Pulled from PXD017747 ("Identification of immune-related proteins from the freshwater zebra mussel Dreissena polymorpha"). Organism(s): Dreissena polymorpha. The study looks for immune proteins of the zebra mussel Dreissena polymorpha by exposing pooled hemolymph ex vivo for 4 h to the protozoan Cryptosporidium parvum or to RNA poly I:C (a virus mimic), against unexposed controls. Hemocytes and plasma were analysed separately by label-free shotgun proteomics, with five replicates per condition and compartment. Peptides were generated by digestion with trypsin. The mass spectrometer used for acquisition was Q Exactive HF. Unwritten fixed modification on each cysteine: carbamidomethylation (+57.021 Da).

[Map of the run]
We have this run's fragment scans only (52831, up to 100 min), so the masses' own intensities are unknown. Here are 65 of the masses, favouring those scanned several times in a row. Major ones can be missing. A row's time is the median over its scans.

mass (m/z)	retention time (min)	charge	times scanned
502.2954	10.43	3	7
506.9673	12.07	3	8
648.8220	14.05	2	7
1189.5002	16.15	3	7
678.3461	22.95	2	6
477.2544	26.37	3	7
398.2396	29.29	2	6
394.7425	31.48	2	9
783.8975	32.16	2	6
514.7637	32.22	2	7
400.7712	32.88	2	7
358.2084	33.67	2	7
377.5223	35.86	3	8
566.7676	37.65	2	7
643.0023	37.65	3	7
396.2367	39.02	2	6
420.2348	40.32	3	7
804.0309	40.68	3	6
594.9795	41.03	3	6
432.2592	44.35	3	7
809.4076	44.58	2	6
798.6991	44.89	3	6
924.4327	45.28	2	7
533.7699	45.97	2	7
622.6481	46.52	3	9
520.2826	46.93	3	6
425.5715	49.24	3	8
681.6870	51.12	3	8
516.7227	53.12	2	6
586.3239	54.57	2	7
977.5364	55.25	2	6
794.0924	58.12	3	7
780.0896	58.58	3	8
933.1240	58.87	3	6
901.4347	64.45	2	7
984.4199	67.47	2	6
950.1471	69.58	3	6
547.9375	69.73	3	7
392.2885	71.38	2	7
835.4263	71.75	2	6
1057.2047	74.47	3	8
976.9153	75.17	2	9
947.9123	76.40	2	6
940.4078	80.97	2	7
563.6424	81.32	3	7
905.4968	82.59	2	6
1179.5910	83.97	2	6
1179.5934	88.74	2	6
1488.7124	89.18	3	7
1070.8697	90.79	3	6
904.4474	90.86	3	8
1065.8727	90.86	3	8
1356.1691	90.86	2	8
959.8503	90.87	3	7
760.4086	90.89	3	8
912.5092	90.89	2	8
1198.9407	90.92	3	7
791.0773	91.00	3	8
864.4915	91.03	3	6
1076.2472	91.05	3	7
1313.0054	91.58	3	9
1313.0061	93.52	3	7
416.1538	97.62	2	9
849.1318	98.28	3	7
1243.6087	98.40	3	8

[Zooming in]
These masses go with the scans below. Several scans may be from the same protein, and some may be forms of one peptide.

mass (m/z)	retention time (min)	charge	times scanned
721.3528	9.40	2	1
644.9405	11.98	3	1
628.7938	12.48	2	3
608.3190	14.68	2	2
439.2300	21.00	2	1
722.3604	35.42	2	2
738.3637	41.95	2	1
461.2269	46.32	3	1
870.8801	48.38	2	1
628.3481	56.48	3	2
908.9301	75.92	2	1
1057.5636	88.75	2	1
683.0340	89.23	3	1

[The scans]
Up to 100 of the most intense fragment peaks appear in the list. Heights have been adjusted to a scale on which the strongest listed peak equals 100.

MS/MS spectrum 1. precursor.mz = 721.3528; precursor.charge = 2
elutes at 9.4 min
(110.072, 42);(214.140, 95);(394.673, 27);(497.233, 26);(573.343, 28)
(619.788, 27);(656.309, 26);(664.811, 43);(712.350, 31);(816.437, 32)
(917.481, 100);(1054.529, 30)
Ranking: {"LGGCHTNEVNRGK": 0.99}
Protein: Uncharacterized protein (DPMN_147992, A0A9D4FAZ6)
Peak identities: imm(H) = 110.072, y5 = 573.343, b11^2 = 619.788, y12-NH3^2 = 656.309, y12^2 = 664.811, prec-H2O^2 = 712.350, y7 = 816.437, y8 = 917.481, y9 = 1054.529

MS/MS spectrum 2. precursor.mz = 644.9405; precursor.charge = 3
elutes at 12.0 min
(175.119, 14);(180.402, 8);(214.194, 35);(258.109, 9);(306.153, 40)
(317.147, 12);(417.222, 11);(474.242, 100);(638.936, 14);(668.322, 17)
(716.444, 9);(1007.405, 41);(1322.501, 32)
Ranking: {"AGEAYREDDEEGHGGGQR": 0.90}
Protein: Uncharacterized protein (DPMN_029416, A0A9D4RFG4)
Peak identities: y1 = 175.119, b3 = 258.109, y6^2 = 306.153, y4 = 417.222, y5 = 474.242, prec-H2O^3 = 638.936, y7 = 668.322, b9 = 1007.405, b12 = 1322.501

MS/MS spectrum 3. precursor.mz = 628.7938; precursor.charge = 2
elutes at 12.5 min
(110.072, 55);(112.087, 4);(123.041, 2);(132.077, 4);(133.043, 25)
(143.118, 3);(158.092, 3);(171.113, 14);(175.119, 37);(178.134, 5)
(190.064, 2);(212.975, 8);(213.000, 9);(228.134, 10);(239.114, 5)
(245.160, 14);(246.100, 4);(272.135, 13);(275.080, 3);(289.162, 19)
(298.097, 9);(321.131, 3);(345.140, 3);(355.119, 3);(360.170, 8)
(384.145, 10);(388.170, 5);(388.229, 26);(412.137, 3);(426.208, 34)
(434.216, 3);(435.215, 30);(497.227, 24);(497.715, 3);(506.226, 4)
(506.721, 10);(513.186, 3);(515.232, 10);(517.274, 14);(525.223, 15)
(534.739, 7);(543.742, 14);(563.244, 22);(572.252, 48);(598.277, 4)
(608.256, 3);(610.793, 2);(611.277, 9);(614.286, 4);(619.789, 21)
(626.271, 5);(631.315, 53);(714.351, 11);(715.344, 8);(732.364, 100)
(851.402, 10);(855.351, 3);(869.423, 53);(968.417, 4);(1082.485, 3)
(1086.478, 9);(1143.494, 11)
Compared with scan 1, the neutral mass is about 185.12 Da lighter. Shifted by that mass, divided by the ion's charge: scan 1's y5 to 388.229 (y3 here), y7 to 631.315 (y5 here), y8 to 732.364 (y6 here), y9 to 869.423 (y7 here), y12^2 to 572.252 (y10^2 here).
Ranking: {"LGGCHTNEVNR": 0.99}
Protein: Uncharacterized protein (DPMN_147992, A0A9D4FAZ6)
Peak identities: imm(H) = 110.072, imm(R-NH3) = 112.087, imm(C(cam)) = 133.043, a2 = 143.118, y1-NH3 = 158.092, b2 = 171.113, y1 = 175.119, b3 = 228.134, internal HT = 239.114, y2-NH3 = 272.135, internal GGC = 275.080, y2 = 289.162, internal CH = 298.097, internal TNE = 345.140, internal GCH = 355.119, a4 = 360.170, b4 = 388.170, y3 = 388.229, internal GGCH = 412.137, y7-H2O^2 = 426.208, y7^2 = 435.215, a5 = 497.227, y8-H2O^2 = 506.226, y8-NH3^2 = 506.721, internal CHTN = 513.186, y8^2 = 515.232, y4 = 517.274, b5 = 525.223, y9-H2O^2 = 534.739, y9^2 = 543.742, y10-H2O^2 = 563.244, y10^2 = 572.252, a6 = 598.277, b6-H2O = 608.256, y5-NH3 = 614.286, prec-H2O^2 = 619.789, b6 = 626.271, y5 = 631.315, y6-H2O = 714.351, y6-NH3 = 715.344, y6 = 732.364, y7 = 869.423, b9 = 968.417, y9 = 1086.478, y10 = 1143.494

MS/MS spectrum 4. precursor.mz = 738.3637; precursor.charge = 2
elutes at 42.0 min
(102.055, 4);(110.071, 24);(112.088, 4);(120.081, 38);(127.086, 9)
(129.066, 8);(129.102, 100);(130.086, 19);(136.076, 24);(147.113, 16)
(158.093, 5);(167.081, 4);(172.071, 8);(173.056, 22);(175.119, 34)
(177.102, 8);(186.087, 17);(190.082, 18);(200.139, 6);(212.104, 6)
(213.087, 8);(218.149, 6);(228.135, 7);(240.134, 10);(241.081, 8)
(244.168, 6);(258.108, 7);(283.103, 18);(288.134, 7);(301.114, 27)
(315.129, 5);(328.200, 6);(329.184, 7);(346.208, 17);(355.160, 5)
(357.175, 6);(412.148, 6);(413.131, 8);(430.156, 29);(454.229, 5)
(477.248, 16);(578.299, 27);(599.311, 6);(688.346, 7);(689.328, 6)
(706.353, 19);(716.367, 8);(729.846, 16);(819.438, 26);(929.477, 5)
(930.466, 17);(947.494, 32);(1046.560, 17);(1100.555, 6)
Ranking: {"DGQEVQLQTMQAK": 0.99}
Protein: t-SNARE coiled-coil homology domain-containing protein (DPMN_160642, A0A9D4EN82)
Peak identities: imm(E) = 102.055, y1-H2O = 129.102, y1-NH3 = 130.086, y1 = 147.113, internal GQ-CO = 158.093, b2 = 173.056, internal GQ = 186.087, y2-H2O = 200.139, y2 = 218.149, internal VQ = 228.135, internal QE = 258.108, b3-H2O = 283.103, b3 = 301.114, internal GQE = 315.129, y3-H2O = 328.200, y3-NH3 = 329.184, y3 = 346.208, internal QEV = 357.175, b4-H2O = 412.148, b4-NH3 = 413.131, b4 = 430.156, y4 = 477.248, y5 = 578.299, y6-H2O = 688.346, y6-NH3 = 689.328, y6 = 706.353, prec-NH3^2 = 729.846, y7 = 819.438, y8-H2O = 929.477, y8-NH3 = 930.466, y8 = 947.494, y9 = 1046.560

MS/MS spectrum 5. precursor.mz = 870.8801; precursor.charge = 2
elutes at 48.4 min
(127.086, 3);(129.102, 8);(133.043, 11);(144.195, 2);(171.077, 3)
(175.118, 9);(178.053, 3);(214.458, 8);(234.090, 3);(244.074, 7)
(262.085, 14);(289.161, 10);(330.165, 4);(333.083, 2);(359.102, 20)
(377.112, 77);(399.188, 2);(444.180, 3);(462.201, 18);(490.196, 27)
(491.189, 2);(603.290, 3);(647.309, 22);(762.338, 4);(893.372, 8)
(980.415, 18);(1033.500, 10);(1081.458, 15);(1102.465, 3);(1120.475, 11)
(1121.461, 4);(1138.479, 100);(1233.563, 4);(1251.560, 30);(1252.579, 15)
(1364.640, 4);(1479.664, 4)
Ranking: {"CTDLIGTSMDTQENR": 0.99}
Protein: t-SNARE coiled-coil homology domain-containing protein (DPMN_160642, A0A9D4EN82)
Peak identities: a1 = 133.043, y1 = 175.118, a2 = 234.090, b2-H2O = 244.074, b2 = 262.085, y2 = 289.161, internal TDL = 330.165, b3-H2O = 359.102, b3 = 377.112, a4 = 462.201, b4 = 490.196, y5 = 647.309, y6 = 762.338, y7 = 893.372, y8 = 980.415, y9 = 1081.458, y10-H2O = 1120.475, y10-NH3 = 1121.461, y10 = 1138.479, y11 = 1251.560, y12 = 1364.640, y13 = 1479.664

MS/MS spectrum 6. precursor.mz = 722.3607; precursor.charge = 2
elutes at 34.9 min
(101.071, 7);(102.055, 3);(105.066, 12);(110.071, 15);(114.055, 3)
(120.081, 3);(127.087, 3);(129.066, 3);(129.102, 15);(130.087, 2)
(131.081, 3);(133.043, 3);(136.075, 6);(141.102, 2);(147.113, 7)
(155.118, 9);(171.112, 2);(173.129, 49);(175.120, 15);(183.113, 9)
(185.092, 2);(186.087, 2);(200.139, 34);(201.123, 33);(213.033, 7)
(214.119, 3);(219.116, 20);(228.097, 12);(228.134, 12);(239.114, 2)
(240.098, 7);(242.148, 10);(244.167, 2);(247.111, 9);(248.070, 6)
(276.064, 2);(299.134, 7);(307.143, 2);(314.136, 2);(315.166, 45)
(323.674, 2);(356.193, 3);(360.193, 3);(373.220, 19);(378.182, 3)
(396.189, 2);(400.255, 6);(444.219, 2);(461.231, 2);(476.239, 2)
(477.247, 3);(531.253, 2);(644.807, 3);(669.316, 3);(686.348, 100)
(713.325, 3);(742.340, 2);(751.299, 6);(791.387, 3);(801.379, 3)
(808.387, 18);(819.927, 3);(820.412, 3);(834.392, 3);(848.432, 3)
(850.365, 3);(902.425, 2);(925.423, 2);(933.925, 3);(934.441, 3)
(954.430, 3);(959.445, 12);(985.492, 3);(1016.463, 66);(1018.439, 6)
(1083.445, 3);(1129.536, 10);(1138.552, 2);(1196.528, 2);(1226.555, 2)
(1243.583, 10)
Ranking: {"TVNIGGTDPSEPTR": 0.99}
Protein: DNA replication licensing factor MCM4 (DPMN_179820, A0A9D4EHU2)
Peak identities: imm(E) = 102.055, internal IG = 171.112, a2 = 173.129, y1 = 175.120, b2-H2O = 183.113, internal PS = 185.092, internal NI-CO = 200.139, b2 = 201.123, internal VN = 214.119, internal NI = 228.134, internal TDP = 314.136, b3 = 315.166, y3-NH3 = 356.193, y3 = 373.220, y6-NH3 = 669.316, y6 = 686.348, y7 = 801.379, y8 = 902.425, b10-NH3 = 925.423, y9 = 959.445, y10 = 1016.463, y11 = 1129.536, y12-NH3 = 1226.555, y12 = 1243.583

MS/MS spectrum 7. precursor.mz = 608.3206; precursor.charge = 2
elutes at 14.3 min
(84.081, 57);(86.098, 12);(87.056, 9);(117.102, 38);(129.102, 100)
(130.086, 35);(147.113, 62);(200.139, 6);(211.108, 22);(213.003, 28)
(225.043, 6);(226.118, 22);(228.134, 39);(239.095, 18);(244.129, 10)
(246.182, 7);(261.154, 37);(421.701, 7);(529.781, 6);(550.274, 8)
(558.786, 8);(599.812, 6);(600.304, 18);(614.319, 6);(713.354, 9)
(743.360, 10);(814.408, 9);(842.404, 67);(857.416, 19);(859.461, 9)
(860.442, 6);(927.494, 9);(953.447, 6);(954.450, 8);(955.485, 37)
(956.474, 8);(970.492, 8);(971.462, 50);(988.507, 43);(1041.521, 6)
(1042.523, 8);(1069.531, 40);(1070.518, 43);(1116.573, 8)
Ranking: {"VQEAREELNK": 0.99}
Protein: ADP-ribosylation factor (DPMN_120504, A0A9D4JS65)
Peak identities: imm(K-NH3) = 84.081, imm(L/I) = 86.098, imm(N) = 87.056, y1-H2O = 129.102, y1-NH3 = 130.086, y1 = 147.113, a2 = 200.139, b2-NH3 = 211.108, b2 = 228.134, y2-NH3 = 244.129, y2 = 261.154, b7^2 = 421.701, y9-NH3^2 = 550.274, y9^2 = 558.786, prec-NH3^2 = 599.812, y5-H2O = 614.319, b6 = 713.354, a7 = 814.408, b7 = 842.404, y7 = 859.461, a8 = 927.494, b8 = 955.485, y8-H2O = 970.492, y8-NH3 = 971.462, y8 = 988.507, b9 = 1069.531, y9 = 1116.573

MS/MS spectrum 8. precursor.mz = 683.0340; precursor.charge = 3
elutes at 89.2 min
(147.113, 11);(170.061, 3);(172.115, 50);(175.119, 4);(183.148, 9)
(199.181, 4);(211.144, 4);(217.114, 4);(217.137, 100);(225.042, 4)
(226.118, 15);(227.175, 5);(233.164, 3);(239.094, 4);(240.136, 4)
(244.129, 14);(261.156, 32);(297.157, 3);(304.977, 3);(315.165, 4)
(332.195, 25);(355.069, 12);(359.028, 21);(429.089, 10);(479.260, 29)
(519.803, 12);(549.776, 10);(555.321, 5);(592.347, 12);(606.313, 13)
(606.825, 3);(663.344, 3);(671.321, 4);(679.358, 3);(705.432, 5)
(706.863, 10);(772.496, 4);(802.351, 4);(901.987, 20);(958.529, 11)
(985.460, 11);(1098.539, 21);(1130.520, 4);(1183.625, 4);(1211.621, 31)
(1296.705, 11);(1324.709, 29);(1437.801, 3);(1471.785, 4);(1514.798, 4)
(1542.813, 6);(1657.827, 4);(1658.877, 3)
Ranking: {"MLGEDELRDAVLLIFANK": 0.99}
Protein: ADP-ribosylation factor (DPMN_120504, A0A9D4JS65)
Peak identities: y1 = 147.113, internal LL-CO = 199.181, a2 = 217.137, internal LL = 227.175, y4^2 = 240.136, y2-NH3 = 244.129, y2 = 261.156, y3-NH3 = 315.165, y3 = 332.195, y4 = 479.260, y5 = 592.347, y6 = 705.432, y16^2 = 901.987, y17^2 = 958.529, b10 = 1130.520

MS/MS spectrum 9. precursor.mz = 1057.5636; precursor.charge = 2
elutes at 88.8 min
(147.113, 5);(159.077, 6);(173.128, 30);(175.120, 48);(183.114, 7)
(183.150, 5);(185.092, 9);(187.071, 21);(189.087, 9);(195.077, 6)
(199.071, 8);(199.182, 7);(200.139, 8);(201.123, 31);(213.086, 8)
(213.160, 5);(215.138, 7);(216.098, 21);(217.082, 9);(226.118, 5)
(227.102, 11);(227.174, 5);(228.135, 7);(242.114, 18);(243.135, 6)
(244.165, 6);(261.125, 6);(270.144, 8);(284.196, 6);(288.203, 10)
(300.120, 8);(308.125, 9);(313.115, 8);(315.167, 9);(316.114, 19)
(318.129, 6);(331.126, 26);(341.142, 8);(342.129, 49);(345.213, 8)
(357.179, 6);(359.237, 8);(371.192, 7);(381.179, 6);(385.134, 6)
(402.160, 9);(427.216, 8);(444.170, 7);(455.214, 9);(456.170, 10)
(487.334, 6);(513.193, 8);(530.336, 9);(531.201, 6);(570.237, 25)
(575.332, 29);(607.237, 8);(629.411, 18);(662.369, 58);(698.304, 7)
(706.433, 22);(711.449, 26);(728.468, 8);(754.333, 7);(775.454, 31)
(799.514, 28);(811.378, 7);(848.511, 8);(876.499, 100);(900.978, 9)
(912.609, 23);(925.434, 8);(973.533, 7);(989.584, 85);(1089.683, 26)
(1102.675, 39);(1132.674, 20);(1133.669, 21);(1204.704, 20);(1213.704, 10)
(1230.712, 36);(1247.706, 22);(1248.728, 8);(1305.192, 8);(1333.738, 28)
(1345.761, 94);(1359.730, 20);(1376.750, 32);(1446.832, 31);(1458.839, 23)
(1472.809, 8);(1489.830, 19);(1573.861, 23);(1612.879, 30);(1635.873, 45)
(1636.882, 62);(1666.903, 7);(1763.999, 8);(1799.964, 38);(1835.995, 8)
Ranking: {"SLNPEDIDQLITISGMVIR": 0.99}
Protein: DNA replication licensing factor MCM4 (DPMN_179820, A0A9D4EHU2)
Peak identities: a2 = 173.128, y1 = 175.120, b2-H2O = 183.114, b2 = 201.123, y2 = 288.203, b3 = 315.167, internal PED = 342.129, internal IDQ = 357.179, internal PEDI = 455.214, internal NPED = 456.170, y5 = 575.332, y6 = 662.369, internal PEDIDQ = 698.304, y7 = 775.454, y8 = 876.499, y9 = 989.584, y10 = 1102.675, y11-NH3 = 1213.704, y11 = 1230.712, y12 = 1345.761, y13 = 1458.839, y14 = 1573.861, y16 = 1799.964

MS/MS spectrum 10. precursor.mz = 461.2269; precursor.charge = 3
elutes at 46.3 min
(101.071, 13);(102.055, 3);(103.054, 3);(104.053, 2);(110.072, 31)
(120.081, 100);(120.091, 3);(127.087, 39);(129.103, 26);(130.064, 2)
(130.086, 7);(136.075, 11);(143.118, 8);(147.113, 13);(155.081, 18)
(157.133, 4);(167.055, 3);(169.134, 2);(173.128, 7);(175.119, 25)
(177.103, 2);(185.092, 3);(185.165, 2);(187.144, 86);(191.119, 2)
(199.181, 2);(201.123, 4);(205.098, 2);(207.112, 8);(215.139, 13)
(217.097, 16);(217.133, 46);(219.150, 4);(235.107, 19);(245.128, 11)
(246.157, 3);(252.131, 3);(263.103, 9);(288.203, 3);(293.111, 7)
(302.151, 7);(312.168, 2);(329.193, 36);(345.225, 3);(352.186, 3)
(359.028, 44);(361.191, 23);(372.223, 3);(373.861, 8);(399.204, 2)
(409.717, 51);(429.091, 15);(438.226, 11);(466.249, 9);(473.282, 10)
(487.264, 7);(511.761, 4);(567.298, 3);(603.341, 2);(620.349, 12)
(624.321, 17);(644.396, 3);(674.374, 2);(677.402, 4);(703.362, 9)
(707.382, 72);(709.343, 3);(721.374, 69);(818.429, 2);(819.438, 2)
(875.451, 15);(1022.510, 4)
Ranking: {"FDPFGPPGTHPGR": 0.99}
Protein: Proteasome inhibitor PI31 subunit (DPMN_183425, A0A9D4DHI7)
Peak identities: imm(H) = 110.072, imm(F) = 120.081, internal GP-CO = 127.087, internal GP = 155.081, y1 = 175.119, internal FG-CO = 177.103, internal FG = 205.098, internal PF-CO = 217.133, a2 = 235.107, internal PF = 245.128, b2 = 263.103, internal PFG = 302.151, y3-NH3 = 312.168, y3 = 329.193, y7-H2O^2 = 352.186, y7^2 = 361.191, y11^3 = 373.861, internal PFGP = 399.204, y8^2 = 409.717, y9^2 = 438.226, y4 = 466.249, y10^2 = 511.761, y5 = 567.298, y6 = 624.321, y7-H2O = 703.362, y7 = 721.374, y8 = 818.429, y8 13C = 819.438, y9 = 875.451, y10 = 1022.510

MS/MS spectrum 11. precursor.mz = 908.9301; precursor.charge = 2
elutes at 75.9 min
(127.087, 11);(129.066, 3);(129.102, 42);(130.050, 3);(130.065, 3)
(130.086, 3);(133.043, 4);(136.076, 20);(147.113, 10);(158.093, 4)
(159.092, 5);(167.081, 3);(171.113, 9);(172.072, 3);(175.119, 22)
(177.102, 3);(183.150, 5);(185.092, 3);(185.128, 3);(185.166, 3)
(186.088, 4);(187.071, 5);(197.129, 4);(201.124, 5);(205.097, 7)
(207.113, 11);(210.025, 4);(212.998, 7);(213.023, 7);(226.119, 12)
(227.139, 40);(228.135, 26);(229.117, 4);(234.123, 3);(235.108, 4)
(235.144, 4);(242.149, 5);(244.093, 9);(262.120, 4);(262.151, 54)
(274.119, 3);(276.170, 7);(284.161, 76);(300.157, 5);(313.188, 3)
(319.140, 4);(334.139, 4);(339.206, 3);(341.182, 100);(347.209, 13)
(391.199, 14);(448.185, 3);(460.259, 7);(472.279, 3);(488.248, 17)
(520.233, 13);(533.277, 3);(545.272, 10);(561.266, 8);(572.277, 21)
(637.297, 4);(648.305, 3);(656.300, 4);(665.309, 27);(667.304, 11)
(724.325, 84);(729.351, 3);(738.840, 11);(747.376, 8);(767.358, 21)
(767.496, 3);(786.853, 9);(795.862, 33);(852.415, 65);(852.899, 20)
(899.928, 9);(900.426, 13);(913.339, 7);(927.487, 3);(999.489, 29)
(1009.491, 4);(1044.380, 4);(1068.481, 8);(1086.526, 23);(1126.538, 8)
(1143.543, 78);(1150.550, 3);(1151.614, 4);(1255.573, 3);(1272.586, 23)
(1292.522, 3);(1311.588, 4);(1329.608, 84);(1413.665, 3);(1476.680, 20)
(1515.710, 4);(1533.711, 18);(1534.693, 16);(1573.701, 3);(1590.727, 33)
Ranking: {"(+42.01)-ALGGFGEGSFKGFEESR": 0.99}
Protein: t-SNARE coiled-coil homology domain-containing protein (DPMN_160642, A0A9D4EN82)
Peak identities: y1-NH3 = 158.093, internal LG = 171.113, y1 = 175.119, internal GF-CO = 177.102, internal GE = 187.071, internal GF = 205.097, internal SF-CO = 207.113, b2 = 227.139, internal LGG = 228.135, internal SF = 235.108, internal GEG = 244.093, internal GGF = 262.120, y2 = 262.151, internal FK = 276.170, b3 = 284.161, a4 = 313.188, internal GGFG = 319.140, internal FGE = 334.139, b4 = 341.182, y3 = 391.199, a5 = 460.259, b5 = 488.248, y4 = 520.233, b6 = 545.272, y10^2 = 572.277, b7-H2O = 656.300, y12^2 = 665.309, y5 = 667.304, y6 = 724.325, y13^2 = 738.840, y14^2 = 767.358, y15-H2O^2 = 786.853, y15^2 = 795.862, y7 = 852.415, prec-H2O^2 = 899.928, prec-NH3^2 = 900.426, y8 = 999.489, y9 = 1086.526, y10 = 1143.543, b12 = 1150.550, y11-NH3 = 1255.573, y11 = 1272.586, y12-H2O = 1311.588, y12 = 1329.608, y13 = 1476.680, y14 = 1533.711, y15-NH3 = 1573.701, y15 = 1590.727

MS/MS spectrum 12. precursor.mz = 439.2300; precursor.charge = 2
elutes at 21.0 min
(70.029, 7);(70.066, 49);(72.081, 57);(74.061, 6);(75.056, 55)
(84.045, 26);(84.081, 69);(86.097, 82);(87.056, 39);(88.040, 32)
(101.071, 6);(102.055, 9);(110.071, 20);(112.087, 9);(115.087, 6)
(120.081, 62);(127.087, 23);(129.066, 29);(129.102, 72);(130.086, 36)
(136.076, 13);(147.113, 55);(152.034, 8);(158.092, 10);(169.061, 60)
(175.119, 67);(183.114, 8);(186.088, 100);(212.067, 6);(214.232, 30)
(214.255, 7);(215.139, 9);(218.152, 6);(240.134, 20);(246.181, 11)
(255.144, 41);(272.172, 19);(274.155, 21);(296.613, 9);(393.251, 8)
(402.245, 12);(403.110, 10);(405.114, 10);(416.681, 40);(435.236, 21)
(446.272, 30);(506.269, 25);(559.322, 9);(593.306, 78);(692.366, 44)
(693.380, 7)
Ranking: {"GQVSAYPR": 0.99}
Protein: DNA replication licensing factor MCM4 (DPMN_179820, A0A9D4EHU2)
Peak identities: imm(P) = 70.066, imm(V) = 72.081, imm(Q-NH3) = 84.045, imm(Q) = 101.071, imm(R-NH3) = 112.087, imm(Y) = 136.076, a2 = 158.092, b2-NH3 = 169.061, y1 = 175.119, b2 = 186.088, y2-NH3 = 255.144, y2 = 272.172, y3 = 435.236, y4 = 506.269, y5 = 593.306, y6 = 692.366

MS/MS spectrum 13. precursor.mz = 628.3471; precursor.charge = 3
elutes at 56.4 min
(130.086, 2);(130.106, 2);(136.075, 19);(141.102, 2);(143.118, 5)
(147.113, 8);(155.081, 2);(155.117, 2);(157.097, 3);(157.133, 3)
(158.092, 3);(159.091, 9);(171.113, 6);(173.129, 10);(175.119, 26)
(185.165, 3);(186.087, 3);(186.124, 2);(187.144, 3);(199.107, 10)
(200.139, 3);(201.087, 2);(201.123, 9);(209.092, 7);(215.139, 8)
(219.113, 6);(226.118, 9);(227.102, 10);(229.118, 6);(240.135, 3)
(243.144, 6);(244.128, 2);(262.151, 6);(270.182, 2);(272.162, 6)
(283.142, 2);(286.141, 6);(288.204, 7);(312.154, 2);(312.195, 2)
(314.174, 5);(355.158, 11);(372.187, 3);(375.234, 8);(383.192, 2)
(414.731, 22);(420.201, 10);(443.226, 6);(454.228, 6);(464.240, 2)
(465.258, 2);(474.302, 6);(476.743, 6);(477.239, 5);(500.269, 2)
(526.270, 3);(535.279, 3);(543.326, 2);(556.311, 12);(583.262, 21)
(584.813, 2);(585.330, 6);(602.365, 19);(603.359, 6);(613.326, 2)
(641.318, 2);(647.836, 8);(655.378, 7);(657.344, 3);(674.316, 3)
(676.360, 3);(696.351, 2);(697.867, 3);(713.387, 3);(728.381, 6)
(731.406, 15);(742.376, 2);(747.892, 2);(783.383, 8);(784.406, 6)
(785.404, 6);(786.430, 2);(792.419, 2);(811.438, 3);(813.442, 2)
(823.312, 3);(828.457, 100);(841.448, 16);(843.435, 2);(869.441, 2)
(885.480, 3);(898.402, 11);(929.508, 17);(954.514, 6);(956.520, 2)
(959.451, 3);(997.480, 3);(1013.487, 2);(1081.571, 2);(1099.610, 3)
Ranking: {"NKEAIVEGLTPEQVISR": 0.99}
Protein: t-SNARE coiled-coil homology domain-containing protein (DPMN_160642, A0A9D4EN82)
Peak identities: internal GL-CO = 143.118, y1-NH3 = 158.092, internal GL = 171.113, internal IS-CO = 173.129, y1 = 175.119, internal LT-CO = 187.144, internal TP = 199.107, internal EA = 201.087, internal IS = 201.123, internal PE-H2O = 209.092, internal LT = 215.139, b2-NH3 = 226.118, internal PE = 227.102, internal VE = 229.118, b2 = 243.144, y2 = 262.151, internal GLT = 272.162, internal VEG = 286.141, internal EAI = 314.174, b3-NH3 = 355.158, b3 = 372.187, y3 = 375.234, y7^2 = 414.731, b4 = 443.226, internal PEQV = 454.228, y8^2 = 465.258, y4 = 474.302, b5 = 556.311, y5-NH3 = 585.330, y5 = 602.365, b6 = 655.378, b13-H2O^2 = 696.351, y6-H2O = 713.387, y6 = 731.406, b7 = 784.406, b15^2 = 811.438, a8 = 813.442, y7 = 828.457, b8 = 841.448, y8 = 929.508, b9 = 954.514, y10 = 1099.610

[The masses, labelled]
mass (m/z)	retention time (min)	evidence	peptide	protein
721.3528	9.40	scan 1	LGGCHTNEVNRGK	Uncharacterized protein (A0A9D4FAZ6)
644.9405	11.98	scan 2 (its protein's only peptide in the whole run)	AGEAYREDDEEGHGGGQR	Uncharacterized protein (A0A9D4RFG4) (rests on one peptide)
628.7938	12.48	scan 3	LGGCHTNEVNR	Uncharacterized protein (A0A9D4FAZ6)
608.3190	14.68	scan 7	VQEAREELNK	ADP-ribosylation factor (A0A9D4JS65)
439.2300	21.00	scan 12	GQVSAYPR	DNA replication licensing factor MCM4 (A0A9D4EHU2)
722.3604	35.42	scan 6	TVNIGGTDPSEPTR	DNA replication licensing factor MCM4 (A0A9D4EHU2)
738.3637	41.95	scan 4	DGQEVQLQTMQAK	t-SNARE coiled-coil homology domain-containing protein (A0A9D4EN82)
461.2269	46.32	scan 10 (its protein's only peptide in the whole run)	FDPFGPPGTHPGR	Proteasome inhibitor PI31 subunit (A0A9D4DHI7) (rests on one peptide)
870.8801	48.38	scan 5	CTDLIGTSMDTQENR	t-SNARE coiled-coil homology domain-containing protein (A0A9D4EN82)
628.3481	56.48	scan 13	NKEAIVEGLTPEQVISR	t-SNARE coiled-coil homology domain-containing protein (A0A9D4EN82)
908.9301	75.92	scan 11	(+42.01)-ALGGFGEGSFKGFEESR	t-SNARE coiled-coil homology domain-containing protein (A0A9D4EN82)
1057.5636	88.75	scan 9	SLNPEDIDQLITISGMVIR	DNA replication licensing factor MCM4 (A0A9D4EHU2)
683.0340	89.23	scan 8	MLGEDELRDAVLLIFANK	ADP-ribosylation factor (A0A9D4JS65)

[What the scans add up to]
- Scans 1 and 3: 2 peptides of Uncharacterized protein (DPMN_147992, A0A9D4FAZ6). These scans cover residues 102-114 of its 132 residues.
- Scans 4, 5, 11 and 13: 4 peptides of t-SNARE coiled-coil homology domain-containing protein (DPMN_160642, A0A9D4EN82). These scans cover residues 2-35, 50-64 and 154-166 of its 267 residues.
- Scans 6, 9 and 12: 3 peptides of DNA replication licensing factor MCM4 (DPMN_179820, A0A9D4EHU2). These scans cover residues 119-132, 271-289 and 724-731 of its 864 residues.
- Scans 7 and 8: 2 peptides of ADP-ribosylation factor (DPMN_120504, A0A9D4JS65). These scans cover residues 100-127 of its 180 residues.